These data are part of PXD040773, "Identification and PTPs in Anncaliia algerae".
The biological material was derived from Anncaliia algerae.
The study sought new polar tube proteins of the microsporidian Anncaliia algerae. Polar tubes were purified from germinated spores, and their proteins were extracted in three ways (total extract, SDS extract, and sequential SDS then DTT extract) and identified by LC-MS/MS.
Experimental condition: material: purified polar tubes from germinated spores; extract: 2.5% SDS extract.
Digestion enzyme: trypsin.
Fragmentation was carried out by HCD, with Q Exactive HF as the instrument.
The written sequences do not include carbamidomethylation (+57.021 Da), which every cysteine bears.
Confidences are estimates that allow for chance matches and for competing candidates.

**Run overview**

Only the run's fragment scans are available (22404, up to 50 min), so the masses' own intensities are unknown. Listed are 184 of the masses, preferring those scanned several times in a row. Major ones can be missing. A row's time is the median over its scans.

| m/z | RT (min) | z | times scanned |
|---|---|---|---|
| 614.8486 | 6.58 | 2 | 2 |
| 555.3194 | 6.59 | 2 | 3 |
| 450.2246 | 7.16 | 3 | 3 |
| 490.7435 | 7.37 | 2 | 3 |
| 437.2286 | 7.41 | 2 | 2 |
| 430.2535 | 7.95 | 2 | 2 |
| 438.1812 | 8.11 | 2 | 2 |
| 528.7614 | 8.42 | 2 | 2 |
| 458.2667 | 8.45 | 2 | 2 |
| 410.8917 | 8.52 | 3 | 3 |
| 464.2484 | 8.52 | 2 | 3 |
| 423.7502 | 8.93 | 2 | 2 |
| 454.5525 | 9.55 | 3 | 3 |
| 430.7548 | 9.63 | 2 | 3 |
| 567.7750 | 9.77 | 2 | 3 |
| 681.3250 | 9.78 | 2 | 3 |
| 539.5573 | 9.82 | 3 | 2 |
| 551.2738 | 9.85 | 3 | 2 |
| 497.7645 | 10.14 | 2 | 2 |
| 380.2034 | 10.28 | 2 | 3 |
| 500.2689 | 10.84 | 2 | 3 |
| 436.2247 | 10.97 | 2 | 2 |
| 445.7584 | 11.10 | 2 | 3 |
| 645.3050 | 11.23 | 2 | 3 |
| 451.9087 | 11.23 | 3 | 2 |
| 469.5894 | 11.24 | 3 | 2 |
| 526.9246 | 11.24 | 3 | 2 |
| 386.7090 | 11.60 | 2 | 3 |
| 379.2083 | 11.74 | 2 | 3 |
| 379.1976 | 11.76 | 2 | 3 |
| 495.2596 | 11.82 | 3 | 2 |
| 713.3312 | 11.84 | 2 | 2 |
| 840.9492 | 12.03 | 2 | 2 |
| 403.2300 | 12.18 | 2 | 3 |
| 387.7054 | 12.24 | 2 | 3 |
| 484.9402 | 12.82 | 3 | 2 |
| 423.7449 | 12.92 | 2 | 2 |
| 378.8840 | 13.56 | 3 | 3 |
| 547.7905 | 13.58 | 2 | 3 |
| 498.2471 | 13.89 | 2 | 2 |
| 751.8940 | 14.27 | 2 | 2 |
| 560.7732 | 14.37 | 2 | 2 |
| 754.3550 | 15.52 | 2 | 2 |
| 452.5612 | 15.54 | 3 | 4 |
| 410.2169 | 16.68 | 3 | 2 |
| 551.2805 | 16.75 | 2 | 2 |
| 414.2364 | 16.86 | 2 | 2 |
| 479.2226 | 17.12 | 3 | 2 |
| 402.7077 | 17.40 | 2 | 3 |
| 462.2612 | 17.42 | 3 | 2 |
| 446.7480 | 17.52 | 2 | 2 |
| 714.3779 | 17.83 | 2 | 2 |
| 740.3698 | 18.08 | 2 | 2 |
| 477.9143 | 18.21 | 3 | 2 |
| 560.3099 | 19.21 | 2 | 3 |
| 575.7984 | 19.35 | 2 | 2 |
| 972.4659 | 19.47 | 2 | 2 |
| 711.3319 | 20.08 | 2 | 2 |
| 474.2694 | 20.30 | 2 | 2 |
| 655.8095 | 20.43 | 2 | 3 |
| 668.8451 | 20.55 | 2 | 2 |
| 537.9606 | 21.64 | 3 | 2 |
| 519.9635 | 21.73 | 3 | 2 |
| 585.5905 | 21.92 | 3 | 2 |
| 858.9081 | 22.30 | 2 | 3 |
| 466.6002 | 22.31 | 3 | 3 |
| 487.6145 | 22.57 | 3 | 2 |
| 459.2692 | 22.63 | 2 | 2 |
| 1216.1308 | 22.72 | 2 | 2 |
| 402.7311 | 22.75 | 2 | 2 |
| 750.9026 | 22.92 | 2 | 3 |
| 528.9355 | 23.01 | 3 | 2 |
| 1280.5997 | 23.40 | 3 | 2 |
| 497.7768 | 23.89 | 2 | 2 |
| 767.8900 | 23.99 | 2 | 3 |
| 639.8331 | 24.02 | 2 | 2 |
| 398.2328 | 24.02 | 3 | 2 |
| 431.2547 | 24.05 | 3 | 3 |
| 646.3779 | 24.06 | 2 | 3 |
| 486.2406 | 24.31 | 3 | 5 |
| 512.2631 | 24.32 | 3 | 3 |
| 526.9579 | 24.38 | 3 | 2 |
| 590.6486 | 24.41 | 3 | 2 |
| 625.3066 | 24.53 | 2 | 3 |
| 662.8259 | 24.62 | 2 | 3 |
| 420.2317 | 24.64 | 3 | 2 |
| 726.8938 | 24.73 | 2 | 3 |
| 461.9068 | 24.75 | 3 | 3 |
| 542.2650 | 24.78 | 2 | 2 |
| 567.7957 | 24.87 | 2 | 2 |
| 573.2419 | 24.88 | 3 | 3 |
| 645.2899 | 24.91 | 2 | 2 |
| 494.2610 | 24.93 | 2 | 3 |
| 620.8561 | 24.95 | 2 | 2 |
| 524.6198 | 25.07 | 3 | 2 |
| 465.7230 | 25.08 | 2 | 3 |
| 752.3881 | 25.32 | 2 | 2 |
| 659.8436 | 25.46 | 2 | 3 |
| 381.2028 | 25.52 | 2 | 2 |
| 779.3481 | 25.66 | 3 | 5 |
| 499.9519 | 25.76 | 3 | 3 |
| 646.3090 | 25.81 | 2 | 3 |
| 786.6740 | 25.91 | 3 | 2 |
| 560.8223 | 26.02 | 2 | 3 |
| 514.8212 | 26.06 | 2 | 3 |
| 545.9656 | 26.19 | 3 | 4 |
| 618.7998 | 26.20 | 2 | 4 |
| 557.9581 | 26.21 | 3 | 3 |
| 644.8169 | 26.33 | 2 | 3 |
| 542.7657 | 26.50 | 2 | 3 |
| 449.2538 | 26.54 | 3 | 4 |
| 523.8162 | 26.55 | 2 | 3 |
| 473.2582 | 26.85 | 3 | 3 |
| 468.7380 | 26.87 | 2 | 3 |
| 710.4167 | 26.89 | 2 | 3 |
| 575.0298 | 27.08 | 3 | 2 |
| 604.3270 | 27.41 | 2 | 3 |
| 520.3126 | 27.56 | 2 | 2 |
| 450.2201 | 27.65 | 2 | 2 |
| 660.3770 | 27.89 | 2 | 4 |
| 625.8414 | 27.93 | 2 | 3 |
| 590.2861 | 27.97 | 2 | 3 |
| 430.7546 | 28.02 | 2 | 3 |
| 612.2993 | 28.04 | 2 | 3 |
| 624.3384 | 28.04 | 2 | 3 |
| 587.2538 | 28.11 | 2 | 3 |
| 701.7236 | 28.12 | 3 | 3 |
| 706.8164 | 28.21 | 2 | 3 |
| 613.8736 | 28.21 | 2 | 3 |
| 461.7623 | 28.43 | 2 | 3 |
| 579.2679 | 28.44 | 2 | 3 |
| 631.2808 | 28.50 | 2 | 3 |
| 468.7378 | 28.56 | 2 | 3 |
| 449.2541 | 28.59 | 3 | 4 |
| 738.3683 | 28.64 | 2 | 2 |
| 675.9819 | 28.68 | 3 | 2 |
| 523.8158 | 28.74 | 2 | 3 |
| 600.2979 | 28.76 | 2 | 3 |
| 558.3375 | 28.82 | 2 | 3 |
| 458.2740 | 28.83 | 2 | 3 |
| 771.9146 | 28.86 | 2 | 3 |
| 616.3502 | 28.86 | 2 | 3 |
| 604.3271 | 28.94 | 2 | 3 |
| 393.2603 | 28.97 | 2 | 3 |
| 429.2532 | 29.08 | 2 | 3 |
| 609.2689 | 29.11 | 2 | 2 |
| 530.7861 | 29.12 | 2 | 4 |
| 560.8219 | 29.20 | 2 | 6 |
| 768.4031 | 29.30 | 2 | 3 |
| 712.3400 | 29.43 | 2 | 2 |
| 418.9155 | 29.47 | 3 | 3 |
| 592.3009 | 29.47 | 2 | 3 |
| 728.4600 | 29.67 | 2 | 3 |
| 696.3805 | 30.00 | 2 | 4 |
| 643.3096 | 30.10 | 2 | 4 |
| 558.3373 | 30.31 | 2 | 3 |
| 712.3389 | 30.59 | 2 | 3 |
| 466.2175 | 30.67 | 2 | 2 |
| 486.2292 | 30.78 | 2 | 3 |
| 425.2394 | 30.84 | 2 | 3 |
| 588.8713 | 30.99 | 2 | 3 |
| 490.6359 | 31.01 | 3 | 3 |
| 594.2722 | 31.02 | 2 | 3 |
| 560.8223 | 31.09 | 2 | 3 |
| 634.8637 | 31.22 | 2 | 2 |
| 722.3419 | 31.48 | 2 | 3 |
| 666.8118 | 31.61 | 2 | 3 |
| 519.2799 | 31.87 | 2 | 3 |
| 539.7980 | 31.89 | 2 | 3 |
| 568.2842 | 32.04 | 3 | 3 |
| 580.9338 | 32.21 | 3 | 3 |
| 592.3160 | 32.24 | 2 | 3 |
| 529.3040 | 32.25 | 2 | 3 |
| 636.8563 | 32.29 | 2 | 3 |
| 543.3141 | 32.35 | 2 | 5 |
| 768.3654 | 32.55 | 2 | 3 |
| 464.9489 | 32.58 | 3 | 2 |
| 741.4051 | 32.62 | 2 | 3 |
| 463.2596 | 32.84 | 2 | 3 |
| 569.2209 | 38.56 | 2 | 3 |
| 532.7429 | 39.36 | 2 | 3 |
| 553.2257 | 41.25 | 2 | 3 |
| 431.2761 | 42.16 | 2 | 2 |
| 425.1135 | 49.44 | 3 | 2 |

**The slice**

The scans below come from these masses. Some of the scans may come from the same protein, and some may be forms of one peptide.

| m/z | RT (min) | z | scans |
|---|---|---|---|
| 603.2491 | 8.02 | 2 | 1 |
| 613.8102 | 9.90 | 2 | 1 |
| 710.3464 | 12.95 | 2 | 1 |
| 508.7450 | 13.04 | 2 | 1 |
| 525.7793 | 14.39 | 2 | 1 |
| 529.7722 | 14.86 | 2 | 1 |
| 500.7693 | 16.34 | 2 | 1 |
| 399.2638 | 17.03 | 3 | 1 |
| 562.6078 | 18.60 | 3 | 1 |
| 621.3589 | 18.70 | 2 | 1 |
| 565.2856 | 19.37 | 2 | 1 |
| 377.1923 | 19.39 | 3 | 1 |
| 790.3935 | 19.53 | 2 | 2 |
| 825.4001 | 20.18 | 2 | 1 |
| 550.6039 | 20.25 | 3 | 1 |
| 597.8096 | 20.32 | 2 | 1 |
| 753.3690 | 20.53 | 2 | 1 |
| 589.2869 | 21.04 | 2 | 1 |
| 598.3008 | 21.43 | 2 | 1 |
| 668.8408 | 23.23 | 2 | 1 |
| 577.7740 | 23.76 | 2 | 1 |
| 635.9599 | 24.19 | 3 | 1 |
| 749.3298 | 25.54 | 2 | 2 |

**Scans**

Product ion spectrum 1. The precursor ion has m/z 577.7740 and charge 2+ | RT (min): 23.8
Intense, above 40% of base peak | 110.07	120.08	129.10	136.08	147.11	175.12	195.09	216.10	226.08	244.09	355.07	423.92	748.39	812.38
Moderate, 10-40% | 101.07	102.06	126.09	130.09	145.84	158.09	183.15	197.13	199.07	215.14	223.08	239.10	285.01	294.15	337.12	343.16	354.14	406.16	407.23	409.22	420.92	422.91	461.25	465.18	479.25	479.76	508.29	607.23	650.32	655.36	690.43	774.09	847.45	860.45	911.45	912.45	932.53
Fragment ions: [(102.06, "imm. E"), (120.08, "imm. F"), (129.10, "y1-H2O"), (130.09, "y1-NH3"), (147.11, "y1"), (216.10, "a2"), (226.08, "b2-H2O"), (244.09, "b2"), (294.15, "y2"), (343.16, "b3"), (406.16, "int. FEE"), (407.23, "y3"), (748.39, "y6-CH4SO"), (812.38, "y6"), (847.45, "y7-CH4SO"), (911.45, "y7"), (912.45, "y7 iso1")]
Proposed peptide: NEVFEELM[+15.9949]K
Confidence: favoured, 80%
Alternative assignments: none of these [outside chance, 20%]
Source protein: Glucose-6-phosphate isomerase (H312_01337, A0A059F2N0), if the peptide is right

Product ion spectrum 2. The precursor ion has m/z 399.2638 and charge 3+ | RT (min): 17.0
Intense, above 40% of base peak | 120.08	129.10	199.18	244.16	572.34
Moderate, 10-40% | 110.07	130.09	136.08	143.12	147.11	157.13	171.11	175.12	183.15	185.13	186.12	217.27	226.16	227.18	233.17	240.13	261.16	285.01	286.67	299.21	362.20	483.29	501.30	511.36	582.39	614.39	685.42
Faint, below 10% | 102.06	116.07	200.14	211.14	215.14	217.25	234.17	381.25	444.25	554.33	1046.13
Fragment ions: [(102.06, "imm. E"), (129.10, "y1-H2O"), (130.09, "y1-NH3"), (147.11, "y1"), (186.12, "b2"), (226.16, "y2-H2O"), (244.16, "y2"), (299.21, "b3"), (381.25, "b4-NH3"), (483.29, "y4-H2O"), (501.30, "y4"), (511.36, "b5"), (582.39, "b6"), (614.39, "y5"), (685.42, "y6")]
Proposed peptide: KGLVIAIEKPK
Confidence: secure, 99%
Source protein: Proteasome alpha-type subunits domain-containing protein (H312_00307, A0A059F5L1)

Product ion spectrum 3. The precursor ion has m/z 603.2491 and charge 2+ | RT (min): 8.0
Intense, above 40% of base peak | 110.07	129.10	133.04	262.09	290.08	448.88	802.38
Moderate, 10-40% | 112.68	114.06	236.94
Fragment ions: [(129.10, "y1-H2O"), (133.04, "a1"), (262.09, "a2"), (290.08, "b2"), (802.38, "y7")]
Proposed peptide: CENPECTAPK
Confidence: uncertain, 60%
Alternative assignments: none of these [uncertain, 40%]
Source protein: Glucose-6-phosphate isomerase (H312_01337, A0A059F2N0), if the peptide is right

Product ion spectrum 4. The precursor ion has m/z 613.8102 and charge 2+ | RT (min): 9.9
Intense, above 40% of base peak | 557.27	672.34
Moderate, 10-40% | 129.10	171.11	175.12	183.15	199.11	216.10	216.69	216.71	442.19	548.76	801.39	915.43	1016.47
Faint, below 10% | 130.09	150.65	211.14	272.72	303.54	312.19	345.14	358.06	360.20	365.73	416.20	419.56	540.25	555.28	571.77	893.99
Fragment ions: [(171.11, "int. PT-CO"), (175.12, "y1"), (183.15, "a2"), (199.11, "int. PT"), (211.14, "b2"), (216.10, "int. TN"), (312.19, "b3"), (345.14, "int. TNE"), (360.20, "y3"), (442.19, "int. PTNE"), (548.76, "y10-NH3++"), (555.28, "b5"), (557.27, "y10++"), (672.34, "y6"), (801.39, "y7"), (915.43, "y8"), (1016.47, "y9")]
Proposed peptide: LPTNEPNTGQR
Confidence: secure, 99%
Source protein: ADP,ATP carrier protein (H312_02469, A0A059EZ60)

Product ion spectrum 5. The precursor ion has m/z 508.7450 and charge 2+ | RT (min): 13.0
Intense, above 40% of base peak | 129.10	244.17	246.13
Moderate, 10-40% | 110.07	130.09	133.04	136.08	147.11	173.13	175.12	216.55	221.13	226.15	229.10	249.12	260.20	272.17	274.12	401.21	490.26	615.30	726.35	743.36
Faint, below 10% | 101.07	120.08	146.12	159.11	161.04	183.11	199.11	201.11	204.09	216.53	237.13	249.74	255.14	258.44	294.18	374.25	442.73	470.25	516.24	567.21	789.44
Fragment ions: [(101.07, "imm. Q"), (133.04, "a1"), (175.12, "y1"), (246.13, "a2"), (255.14, "y2-NH3"), (272.17, "y2"), (274.12, "b2"), (401.21, "y3"), (516.24, "y4"), (615.30, "y5"), (726.35, "y6-NH3"), (743.36, "y6")]
Proposed peptide: CIQVDEPR
Confidence: secure, 99%
Source protein: Glucose-6-phosphate isomerase (H312_01337, A0A059F2N0)

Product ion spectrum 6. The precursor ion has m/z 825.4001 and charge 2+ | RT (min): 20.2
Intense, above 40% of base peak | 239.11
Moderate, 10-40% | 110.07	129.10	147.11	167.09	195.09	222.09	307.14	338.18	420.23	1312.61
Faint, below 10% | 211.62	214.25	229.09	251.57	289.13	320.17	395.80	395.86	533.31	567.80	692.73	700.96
Fragment ions: [(110.07, "imm. H"), (129.10, "y1-H2O"), (147.11, "y1"), (229.09, "int. NN"), (239.11, "b2"), (289.13, "y2-H2O"), (307.14, "y2"), (320.17, "b3-H2O"), (338.18, "b3"), (420.23, "y3"), (533.31, "y4"), (1312.61, "y11")]
Proposed peptide: THVSNNEYTALLCK
Confidence: probable, 90%
Source protein: Glucose-6-phosphate isomerase (H312_01337, A0A059F2N0)

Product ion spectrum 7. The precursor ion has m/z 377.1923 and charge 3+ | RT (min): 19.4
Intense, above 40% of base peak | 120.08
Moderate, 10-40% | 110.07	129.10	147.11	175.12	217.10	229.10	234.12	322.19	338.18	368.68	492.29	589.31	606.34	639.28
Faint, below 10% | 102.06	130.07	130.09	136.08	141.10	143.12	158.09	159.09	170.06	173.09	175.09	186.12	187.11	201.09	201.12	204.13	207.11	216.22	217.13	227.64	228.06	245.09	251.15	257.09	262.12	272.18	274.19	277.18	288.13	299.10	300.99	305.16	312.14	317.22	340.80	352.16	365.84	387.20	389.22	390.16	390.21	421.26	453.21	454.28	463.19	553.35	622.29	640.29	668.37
Fragment ions: [(102.06, "imm. E"), (110.07, "imm. H"), (120.08, "imm. F"), (129.10, "y1-H2O"), (130.09, "y1-NH3"), (147.11, "y1"), (186.12, "y2-H2O"), (187.11, "y2-NH3"), (204.13, "y2"), (227.64, "y4++"), (234.12, "a2"), (245.09, "b2-NH3"), (262.12, "b2"), (277.18, "y5++"), (305.16, "a3"), (317.22, "y3"), (352.16, "int. DVH"), (390.21, "y7-H2O++"), (454.28, "y4"), (553.35, "y5"), (668.37, "y6")]
Proposed peptide: NFAEDVHLGK
Confidence: secure, 99%
Source protein: Glucose-6-phosphate isomerase (H312_01337, A0A059F2N0)

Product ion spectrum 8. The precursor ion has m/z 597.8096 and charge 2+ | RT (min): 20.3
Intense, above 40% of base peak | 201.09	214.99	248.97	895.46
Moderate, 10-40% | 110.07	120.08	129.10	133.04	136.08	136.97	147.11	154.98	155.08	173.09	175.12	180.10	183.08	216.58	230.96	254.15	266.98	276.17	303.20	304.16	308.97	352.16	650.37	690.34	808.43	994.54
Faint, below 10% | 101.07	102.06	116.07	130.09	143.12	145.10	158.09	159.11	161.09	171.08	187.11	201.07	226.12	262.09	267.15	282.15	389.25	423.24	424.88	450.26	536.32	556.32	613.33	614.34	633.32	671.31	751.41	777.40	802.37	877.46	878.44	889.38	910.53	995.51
Fragment ions: [(102.06, "a1"), (120.08, "imm. F"), (158.09, "y1-NH3"), (173.09, "a2"), (175.12, "y1"), (183.08, "b2-H2O"), (201.09, "b2"), (276.17, "y2"), (282.15, "b3-H2O"), (389.25, "y3"), (536.32, "y4"), (650.37, "y5"), (751.41, "y6"), (808.43, "y7"), (877.46, "y8-H2O"), (878.44, "y8-NH3"), (895.46, "y8"), (994.54, "y9")]
Proposed peptide: EAVSGTNFITR
Confidence: secure, 99%
Source protein: ADP,ATP carrier protein (H312_02469, A0A059EZ60)

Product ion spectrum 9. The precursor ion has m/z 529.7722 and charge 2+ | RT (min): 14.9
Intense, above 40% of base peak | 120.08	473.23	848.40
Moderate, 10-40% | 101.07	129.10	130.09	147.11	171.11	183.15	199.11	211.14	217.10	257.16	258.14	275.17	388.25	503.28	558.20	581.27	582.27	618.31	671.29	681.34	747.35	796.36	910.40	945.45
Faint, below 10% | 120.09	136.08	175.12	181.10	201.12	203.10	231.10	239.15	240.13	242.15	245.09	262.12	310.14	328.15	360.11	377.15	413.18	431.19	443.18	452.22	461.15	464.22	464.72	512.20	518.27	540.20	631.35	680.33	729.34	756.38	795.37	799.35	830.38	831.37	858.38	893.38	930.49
Fragment ions: [(101.07, "imm. Q"), (129.10, "y1-H2O"), (130.09, "y1-NH3"), (147.11, "y1"), (171.11, "int. PT-CO"), (181.10, "int. PT-H2O"), (183.15, "a2"), (199.11, "int. PT"), (203.10, "int. TE-CO"), (211.14, "b2"), (231.10, "int. TE"), (242.15, "int. IQ"), (257.16, "y2-H2O"), (258.14, "y2-NH3"), (275.17, "y2"), (310.14, "int. PTE-H2O"), (328.15, "int. PTE"), (388.25, "y3"), (443.18, "int. PTED"), (461.15, "int. TEDD"), (464.22, "y8-H2O++"), (464.72, "y8-NH3++"), (473.23, "y8++"), (503.28, "y4"), (558.20, "int. PTEDD"), (618.31, "y5"), (671.29, "b6"), (729.34, "y6-H2O"), (747.35, "y6"), (830.38, "y7-H2O"), (831.37, "y7-NH3"), (848.40, "y7"), (945.45, "y8")]
Proposed peptide: LPTEDDIQK
Confidence: secure, 99%
Source protein: ADP,ATP carrier protein (H312_02469, A0A059EZ60)

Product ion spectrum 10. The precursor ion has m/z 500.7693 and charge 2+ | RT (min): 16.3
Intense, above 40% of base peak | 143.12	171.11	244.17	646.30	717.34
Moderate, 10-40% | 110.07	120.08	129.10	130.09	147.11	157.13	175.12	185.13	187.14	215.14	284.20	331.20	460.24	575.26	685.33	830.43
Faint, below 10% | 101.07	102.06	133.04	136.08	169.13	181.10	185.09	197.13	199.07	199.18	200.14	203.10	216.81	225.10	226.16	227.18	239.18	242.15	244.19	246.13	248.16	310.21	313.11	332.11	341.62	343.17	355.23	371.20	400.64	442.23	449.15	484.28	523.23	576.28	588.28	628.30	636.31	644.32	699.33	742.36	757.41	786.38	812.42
Fragment ions: [(102.06, "imm. E"), (129.10, "y1-H2O"), (130.09, "y1-NH3"), (143.12, "a2"), (147.11, "y1"), (157.13, "int. LA-CO"), (171.11, "b2"), (185.09, "int. SP"), (185.13, "int. LA"), (199.18, "int. IL-CO"), (226.16, "y2-H2O"), (227.18, "int. IL"), (244.17, "y2"), (284.20, "b3"), (331.20, "y3"), (332.11, "int. DES"), (355.23, "b4"), (442.23, "y4-H2O"), (460.24, "y4"), (575.26, "y5"), (646.30, "y6"), (699.33, "y7-H2O"), (717.34, "y7"), (830.43, "y8")]
Proposed peptide: GILAADESPK
Confidence: secure, 99%
Source protein: fructose-bisphosphate aldolase (H312_01178, A0A059F2B3)

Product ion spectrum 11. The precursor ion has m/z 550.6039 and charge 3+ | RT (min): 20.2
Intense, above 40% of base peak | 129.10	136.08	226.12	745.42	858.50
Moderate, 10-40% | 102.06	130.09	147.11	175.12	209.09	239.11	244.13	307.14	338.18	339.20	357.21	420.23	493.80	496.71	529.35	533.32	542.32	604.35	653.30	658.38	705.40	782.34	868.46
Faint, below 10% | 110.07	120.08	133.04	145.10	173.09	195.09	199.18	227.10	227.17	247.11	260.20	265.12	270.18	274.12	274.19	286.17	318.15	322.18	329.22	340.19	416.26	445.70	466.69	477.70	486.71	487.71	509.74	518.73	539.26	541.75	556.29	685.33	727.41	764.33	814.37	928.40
The same neutral mass as scan 6, in a different charge state and at about the same time. Shared peaks include that scan's b2, b3, y1, y2, y3 and y4.
Fragment ions: [(102.06, "imm. E"), (110.07, "imm. H"), (129.10, "y1-H2O"), (130.09, "y1-NH3"), (133.04, "imm. C(cam)"), (136.08, "imm. Y"), (147.11, "y1"), (239.11, "b2"), (286.17, "int. TAL"), (307.14, "y2"), (318.15, "b6-H2O++"), (338.18, "b3"), (420.23, "y3"), (533.32, "y4"), (539.26, "b5"), (604.35, "y5"), (653.30, "b6"), (705.40, "y6"), (764.33, "b7-H2O"), (782.34, "b7"), (868.46, "y7")]
Proposed peptide: THVSNNEYTALLCK
Confidence: secure, 99%
Source protein: Glucose-6-phosphate isomerase (H312_01337, A0A059F2N0)

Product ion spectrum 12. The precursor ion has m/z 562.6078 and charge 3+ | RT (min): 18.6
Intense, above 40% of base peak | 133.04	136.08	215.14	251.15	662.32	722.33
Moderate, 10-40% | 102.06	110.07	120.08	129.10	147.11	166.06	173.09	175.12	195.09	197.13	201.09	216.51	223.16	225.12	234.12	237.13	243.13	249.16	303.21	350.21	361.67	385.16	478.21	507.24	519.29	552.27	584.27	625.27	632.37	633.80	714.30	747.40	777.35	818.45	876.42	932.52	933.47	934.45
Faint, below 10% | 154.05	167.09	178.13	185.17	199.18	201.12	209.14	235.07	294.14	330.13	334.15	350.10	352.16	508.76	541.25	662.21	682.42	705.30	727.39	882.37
Fragment ions: [(102.06, "a1"), (136.08, "imm. Y"), (175.12, "y1"), (215.14, "a2"), (225.12, "b2-H2O"), (243.13, "b2"), (303.21, "y2"), (350.10, "int. SM[+15.9949]D"), (519.29, "b4"), (552.27, "y10-CH4SO++"), (584.27, "y10++"), (632.37, "y5"), (722.33, "y12++"), (747.40, "y6"), (818.45, "y7"), (933.47, "y8")]
Proposed peptide: EIIYSM[+15.9949]DADISEKR
Confidence: secure, 99%
Source protein: Uncharacterized protein (H312_01677, A0A059F1L9)

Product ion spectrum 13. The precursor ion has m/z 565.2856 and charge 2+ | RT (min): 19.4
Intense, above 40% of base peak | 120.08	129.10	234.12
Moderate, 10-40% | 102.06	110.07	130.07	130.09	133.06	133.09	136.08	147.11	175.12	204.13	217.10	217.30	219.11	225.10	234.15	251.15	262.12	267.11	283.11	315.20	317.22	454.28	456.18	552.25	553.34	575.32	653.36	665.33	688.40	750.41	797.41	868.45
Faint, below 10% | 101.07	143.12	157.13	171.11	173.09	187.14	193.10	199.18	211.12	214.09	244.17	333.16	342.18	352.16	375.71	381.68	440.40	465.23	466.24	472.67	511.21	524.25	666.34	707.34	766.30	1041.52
The same neutral mass as scan 7, in a different charge state and at about the same time. Recurring here: that scan's b2, y1, y2, y3, y4 and y5.
Fragment ions: [(102.06, "imm. E"), (110.07, "imm. H"), (120.08, "imm. F"), (129.10, "y1-H2O"), (130.09, "y1-NH3"), (143.12, "int. LG-CO"), (147.11, "y1"), (171.11, "int. LG"), (204.13, "y2"), (219.11, "int. FA"), (234.12, "a2"), (251.15, "int. HL"), (262.12, "b2"), (317.22, "y3"), (333.16, "b3"), (352.16, "int. DVH"), (454.28, "y4"), (553.34, "y5"), (797.41, "y7"), (868.45, "y8")]
Proposed peptide: NFAEDVHLGK
Confidence: secure, 99%
Source protein: Glucose-6-phosphate isomerase (H312_01337, A0A059F2N0)

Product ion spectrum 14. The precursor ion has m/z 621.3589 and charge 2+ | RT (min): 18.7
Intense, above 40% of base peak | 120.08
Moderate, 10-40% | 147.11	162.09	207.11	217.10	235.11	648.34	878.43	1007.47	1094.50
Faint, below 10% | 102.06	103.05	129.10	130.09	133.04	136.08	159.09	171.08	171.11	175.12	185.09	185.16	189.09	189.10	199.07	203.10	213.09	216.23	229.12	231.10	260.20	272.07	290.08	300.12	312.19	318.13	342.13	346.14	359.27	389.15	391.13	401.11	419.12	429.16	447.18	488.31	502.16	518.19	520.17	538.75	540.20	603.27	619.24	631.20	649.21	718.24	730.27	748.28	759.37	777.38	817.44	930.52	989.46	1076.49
Fragment ions: [(102.06, "imm. E"), (129.10, "y1-H2O"), (130.09, "y1-NH3"), (147.11, "y1"), (171.11, "a2"), (312.19, "b3"), (817.44, "y7"), (930.52, "y8")]
Proposed peptide: TPIIVQTNVEK
Confidence: probable, 90%
Source protein: Uncharacterized protein (H312_02006, A0A059F0V7)

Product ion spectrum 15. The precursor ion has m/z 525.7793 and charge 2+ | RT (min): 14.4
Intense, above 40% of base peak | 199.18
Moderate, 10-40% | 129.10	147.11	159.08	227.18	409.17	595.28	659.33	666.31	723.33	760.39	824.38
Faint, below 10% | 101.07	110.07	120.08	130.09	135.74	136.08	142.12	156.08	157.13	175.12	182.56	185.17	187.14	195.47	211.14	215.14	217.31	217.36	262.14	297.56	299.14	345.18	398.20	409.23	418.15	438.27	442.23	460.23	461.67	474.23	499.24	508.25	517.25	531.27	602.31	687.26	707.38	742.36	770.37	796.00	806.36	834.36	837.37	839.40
Fragment ions: [(129.10, "y1-H2O"), (130.09, "y1-NH3"), (147.11, "y1"), (159.08, "int. TG"), (187.14, "int. LT-CO"), (199.18, "a2"), (215.14, "int. LT"), (227.18, "b2"), (262.14, "y2"), (345.18, "y3-CH4SO"), (409.17, "y3"), (438.27, "b5-H2O"), (460.23, "y9-H2O++"), (508.25, "y4"), (595.28, "y5"), (659.33, "y7-CH4SO"), (666.31, "y6"), (723.33, "y7"), (760.39, "y8-CH4SO"), (824.38, "y8")]
Proposed peptide: LLTGASVM[+15.9949]DK
Confidence: secure, 99%
Source protein: Glucose-6-phosphate isomerase (H312_01337, A0A059F2N0)

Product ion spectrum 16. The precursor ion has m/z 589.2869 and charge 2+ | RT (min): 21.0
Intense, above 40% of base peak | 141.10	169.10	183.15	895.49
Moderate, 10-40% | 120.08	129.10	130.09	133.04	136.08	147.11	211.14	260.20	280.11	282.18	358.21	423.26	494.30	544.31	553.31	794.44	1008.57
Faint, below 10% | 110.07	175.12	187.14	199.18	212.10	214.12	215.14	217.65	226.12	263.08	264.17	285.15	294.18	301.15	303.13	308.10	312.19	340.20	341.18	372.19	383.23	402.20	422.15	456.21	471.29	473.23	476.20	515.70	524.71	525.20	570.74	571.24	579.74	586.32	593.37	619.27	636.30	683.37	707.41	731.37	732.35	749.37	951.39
Fragment ions: [(120.08, "imm. F"), (129.10, "y1-H2O"), (130.09, "y1-NH3"), (133.04, "a1"), (147.11, "y1"), (280.11, "a2"), (285.15, "y5-NH3++"), (308.10, "b2"), (340.20, "y3-H2O"), (341.18, "y3-NH3"), (358.21, "y3"), (422.15, "b3"), (471.29, "y4"), (586.32, "y5")]
Proposed peptide: CFNAVDLPNK
Confidence: secure, 99%
Source protein: fructose-bisphosphate aldolase (H312_01178, A0A059F2B3)

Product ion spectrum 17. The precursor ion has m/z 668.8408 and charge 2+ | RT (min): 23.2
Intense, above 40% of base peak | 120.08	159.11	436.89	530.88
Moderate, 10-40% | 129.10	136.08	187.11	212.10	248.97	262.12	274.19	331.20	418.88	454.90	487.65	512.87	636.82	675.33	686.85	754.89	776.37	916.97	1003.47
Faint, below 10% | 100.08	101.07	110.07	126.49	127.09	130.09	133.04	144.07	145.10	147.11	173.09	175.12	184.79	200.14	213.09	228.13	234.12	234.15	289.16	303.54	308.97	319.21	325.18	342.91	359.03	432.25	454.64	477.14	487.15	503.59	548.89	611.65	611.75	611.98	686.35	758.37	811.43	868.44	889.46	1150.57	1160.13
Fragment ions: [(120.08, "imm. F"), (129.10, "y1-H2O"), (130.09, "y1-NH3"), (147.11, "y1"), (159.11, "a2"), (187.11, "b2"), (234.15, "y2"), (331.20, "y3"), (432.25, "y4"), (675.33, "y6"), (758.37, "y7-H2O"), (776.37, "y7"), (889.46, "y8"), (1150.57, "y10")]
Proposed peptide: SVFNITENTPSK
Confidence: secure, 99%
Source protein: fructose-bisphosphate aldolase (H312_01178, A0A059F2B3)

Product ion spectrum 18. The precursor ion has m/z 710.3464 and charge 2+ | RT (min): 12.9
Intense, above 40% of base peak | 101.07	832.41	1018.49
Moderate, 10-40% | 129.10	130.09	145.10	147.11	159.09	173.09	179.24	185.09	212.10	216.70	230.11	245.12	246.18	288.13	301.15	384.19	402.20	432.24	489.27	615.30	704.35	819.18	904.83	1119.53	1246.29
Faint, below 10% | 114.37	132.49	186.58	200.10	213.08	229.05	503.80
Fragment ions: [(101.07, "imm. Q"), (129.10, "y1-H2O"), (130.09, "y1-NH3"), (145.10, "a2"), (147.11, "y1"), (159.09, "imm. W"), (173.09, "b2"), (200.10, "int. AQ"), (212.10, "int. QT-H2O"), (230.11, "int. QT"), (246.18, "y2"), (288.13, "int. TW"), (301.15, "b3"), (384.19, "b4-H2O"), (402.20, "b4"), (432.24, "y4"), (489.27, "y5"), (615.30, "y12-H2O++"), (704.35, "y7"), (832.41, "y9"), (1018.49, "y10"), (1119.53, "y11")]
Proposed peptide: TAQTWGASQGGEVK
Confidence: secure, 99%
Source protein: ADP,ATP carrier protein (H312_02469, A0A059EZ60)

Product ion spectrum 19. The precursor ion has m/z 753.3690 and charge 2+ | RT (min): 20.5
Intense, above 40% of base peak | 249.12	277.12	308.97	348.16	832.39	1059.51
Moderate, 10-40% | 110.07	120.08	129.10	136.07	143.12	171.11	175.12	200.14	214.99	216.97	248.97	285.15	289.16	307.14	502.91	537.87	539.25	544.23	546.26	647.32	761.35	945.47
Fragment ions: [(120.08, "imm. F"), (143.12, "int. AV-CO"), (171.11, "int. AV"), (175.12, "y1"), (249.12, "a2"), (277.12, "b2"), (285.15, "int. AVN"), (289.16, "y2"), (348.16, "b3"), (544.23, "b5-NH3"), (546.26, "y4"), (647.32, "y5"), (761.35, "y6"), (832.39, "y7"), (945.47, "y8"), (1059.51, "y9")]
Proposed peptide: FEAVNIANTQENR
Confidence: secure, 99%
Source protein: fructose-bisphosphate aldolase (H312_01178, A0A059F2B3)

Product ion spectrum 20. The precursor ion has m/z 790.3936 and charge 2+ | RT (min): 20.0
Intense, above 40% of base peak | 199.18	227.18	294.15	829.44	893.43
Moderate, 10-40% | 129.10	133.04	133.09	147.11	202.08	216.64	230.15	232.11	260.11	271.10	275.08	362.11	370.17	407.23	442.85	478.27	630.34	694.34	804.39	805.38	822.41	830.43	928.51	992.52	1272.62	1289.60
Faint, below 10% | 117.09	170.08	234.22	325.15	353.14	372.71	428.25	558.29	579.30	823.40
Fragment ions: [(129.10, "y1-H2O"), (133.04, "imm. C(cam)"), (147.11, "y1"), (199.18, "a2"), (202.08, "int. SN"), (227.18, "b2"), (230.15, "y2-CH4SO"), (232.11, "int. CV-CO"), (260.11, "int. CV"), (275.08, "int. NC"), (294.15, "y2"), (362.11, "int. SNC"), (407.23, "y3"), (428.25, "b4"), (478.27, "y4"), (630.34, "y6-CH4SO"), (694.34, "y6"), (804.39, "y7-H2O"), (805.38, "y7-NH3"), (822.41, "y7"), (829.44, "y8-CH4SO"), (893.43, "y8"), (928.51, "y9-CH4SO"), (992.52, "y9")]
Proposed peptide: LLSNCVAQSEALM[+15.9949]K
Confidence: secure, 99%
Source protein: Glucose-6-phosphate isomerase (H312_01337, A0A059F2N0)

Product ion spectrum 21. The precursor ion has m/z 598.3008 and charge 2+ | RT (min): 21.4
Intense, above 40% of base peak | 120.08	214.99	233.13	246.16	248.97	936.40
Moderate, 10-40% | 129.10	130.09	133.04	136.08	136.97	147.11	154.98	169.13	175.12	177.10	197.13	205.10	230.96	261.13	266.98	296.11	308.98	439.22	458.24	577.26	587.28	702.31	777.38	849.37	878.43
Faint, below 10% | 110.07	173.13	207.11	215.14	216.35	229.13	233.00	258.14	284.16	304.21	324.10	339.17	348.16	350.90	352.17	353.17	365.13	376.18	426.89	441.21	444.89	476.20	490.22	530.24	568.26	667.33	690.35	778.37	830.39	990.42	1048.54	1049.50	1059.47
Fragment ions: [(120.08, "imm. F"), (129.10, "y1-H2O"), (130.09, "y1-NH3"), (147.11, "y1"), (177.10, "a2"), (205.10, "b2"), (376.18, "y3"), (490.22, "y4"), (577.26, "y5"), (690.35, "y6"), (777.38, "y7"), (878.43, "y8"), (1048.54, "y10"), (1049.50, "b10")]
Proposed peptide: FGITSISNNDK
Confidence: secure, 99%
Source protein: Uncharacterized protein (H312_01677, A0A059F1L9)

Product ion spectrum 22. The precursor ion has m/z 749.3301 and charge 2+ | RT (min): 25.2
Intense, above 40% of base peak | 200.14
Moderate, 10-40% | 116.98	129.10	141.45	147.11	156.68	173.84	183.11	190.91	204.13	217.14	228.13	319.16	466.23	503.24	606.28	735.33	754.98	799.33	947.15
Fragment ions: [(129.10, "y1-H2O"), (147.11, "y1"), (200.14, "a2"), (204.13, "y2"), (228.13, "b2"), (319.16, "y3"), (466.23, "y4"), (735.33, "y7-CH4SO"), (799.33, "y7")]
Proposed peptide: NIEENVEGM[+15.9949]FDGK
Confidence: secure, 99%
Source protein: Glucose-6-phosphate isomerase (H312_01337, A0A059F2N0)

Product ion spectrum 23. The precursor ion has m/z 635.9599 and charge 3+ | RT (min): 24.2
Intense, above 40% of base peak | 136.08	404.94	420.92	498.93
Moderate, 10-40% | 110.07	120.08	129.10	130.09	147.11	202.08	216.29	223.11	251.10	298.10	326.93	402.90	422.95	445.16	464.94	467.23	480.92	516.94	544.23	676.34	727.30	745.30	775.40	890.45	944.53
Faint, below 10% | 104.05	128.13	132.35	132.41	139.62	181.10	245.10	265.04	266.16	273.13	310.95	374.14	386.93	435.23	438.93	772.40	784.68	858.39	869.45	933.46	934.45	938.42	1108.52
Fragment ions: [(104.05, "imm. M"), (110.07, "imm. H"), (120.08, "imm. F"), (129.10, "y1-H2O"), (130.09, "y1-NH3"), (136.08, "imm. Y"), (147.11, "y1"), (266.16, "y2-H2O"), (298.10, "b2"), (435.23, "y7-CH4SO++"), (445.16, "b3"), (467.23, "y7++"), (544.23, "b4"), (745.30, "b6"), (772.40, "y6-CH4SO"), (858.39, "b7"), (869.45, "y7-CH4SO")]
Proposed peptide: CHFVSNIDPM[+15.9949]ELYHK
Confidence: probable, 95%
Source protein: Glucose-6-phosphate isomerase (H312_01337, A0A059F2N0)

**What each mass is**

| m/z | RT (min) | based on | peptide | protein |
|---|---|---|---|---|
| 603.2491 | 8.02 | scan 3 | CENPECTAPK (uncertain) | Glucose-6-phosphate isomerase (A0A059F2N0), if the peptide is right |
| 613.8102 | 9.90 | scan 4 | LPTNEPNTGQR | ADP,ATP carrier protein (A0A059EZ60) |
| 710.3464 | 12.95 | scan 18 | TAQTWGASQGGEVK | ADP,ATP carrier protein (A0A059EZ60) |
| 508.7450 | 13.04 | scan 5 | CIQVDEPR | Glucose-6-phosphate isomerase (A0A059F2N0) |
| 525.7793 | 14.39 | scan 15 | LLTGASVM[+15.9949]DK | Glucose-6-phosphate isomerase (A0A059F2N0) |
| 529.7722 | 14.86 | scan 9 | LPTEDDIQK | ADP,ATP carrier protein (A0A059EZ60) |
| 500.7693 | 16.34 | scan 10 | GILAADESPK | fructose-bisphosphate aldolase (A0A059F2B3) |
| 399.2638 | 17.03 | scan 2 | KGLVIAIEKPK | Proteasome alpha-type subunits domain-containing protein (A0A059F5L1) |
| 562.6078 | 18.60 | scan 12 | EIIYSM[+15.9949]DADISEKR | Uncharacterized protein (A0A059F1L9) |
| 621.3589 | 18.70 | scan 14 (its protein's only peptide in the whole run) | TPIIVQTNVEK | Uncharacterized protein (A0A059F0V7) (rests on one peptide) |
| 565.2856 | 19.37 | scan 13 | NFAEDVHLGK | Glucose-6-phosphate isomerase (A0A059F2N0) |
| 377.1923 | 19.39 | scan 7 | NFAEDVHLGK | Glucose-6-phosphate isomerase (A0A059F2N0) |
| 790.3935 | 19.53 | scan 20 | LLSNCVAQSEALM[+15.9949]K | Glucose-6-phosphate isomerase (A0A059F2N0) |
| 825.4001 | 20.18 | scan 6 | THVSNNEYTALLCK | Glucose-6-phosphate isomerase (A0A059F2N0) |
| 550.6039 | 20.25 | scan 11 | THVSNNEYTALLCK | Glucose-6-phosphate isomerase (A0A059F2N0) |
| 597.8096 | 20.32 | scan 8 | EAVSGTNFITR | ADP,ATP carrier protein (A0A059EZ60) |
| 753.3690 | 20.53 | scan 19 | FEAVNIANTQENR | fructose-bisphosphate aldolase (A0A059F2B3) |
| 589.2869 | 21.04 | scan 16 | CFNAVDLPNK | fructose-bisphosphate aldolase (A0A059F2B3) |
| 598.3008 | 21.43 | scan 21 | FGITSISNNDK | Uncharacterized protein (A0A059F1L9) |
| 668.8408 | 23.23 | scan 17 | SVFNITENTPSK | fructose-bisphosphate aldolase (A0A059F2B3) |
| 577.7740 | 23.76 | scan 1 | NEVFEELM[+15.9949]K (uncertain) | Glucose-6-phosphate isomerase (A0A059F2N0), if the peptide is right |
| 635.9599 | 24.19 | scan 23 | CHFVSNIDPM[+15.9949]ELYHK | Glucose-6-phosphate isomerase (A0A059F2N0) |
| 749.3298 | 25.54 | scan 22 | NIEENVEGM[+15.9949]FDGK | Glucose-6-phosphate isomerase (A0A059F2N0) |

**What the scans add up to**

- Scans 4, 8, 9 and 18: 4 peptides of ADP,ATP carrier protein (H312_02469, A0A059EZ60). These scans cover residues 12-42 and 342-355 of its 562 residues.
- Scans 5, 6, 7, 11, 13, 15, 20, 22 and 23: 7 peptides of Glucose-6-phosphate isomerase (H312_01337, A0A059F2N0). These scans cover residues 39-46, 68-81, 86-98, 220-229, 270-284, 385-394 and 512-525 of its 629 residues. Scans 1 and 3 may belong here too.
- Scans 10, 16, 17 and 19: 4 peptides of fructose-bisphosphate aldolase (H312_01178, A0A059F2B3). These scans cover residues 25-34, 40-52, 143-154 and 328-337 of its 339 residues.
- Scans 12 and 21: 2 peptides of Uncharacterized protein (H312_01677, A0A059F1L9). These scans cover residues 6-19 and 140-150 of its 269 residues.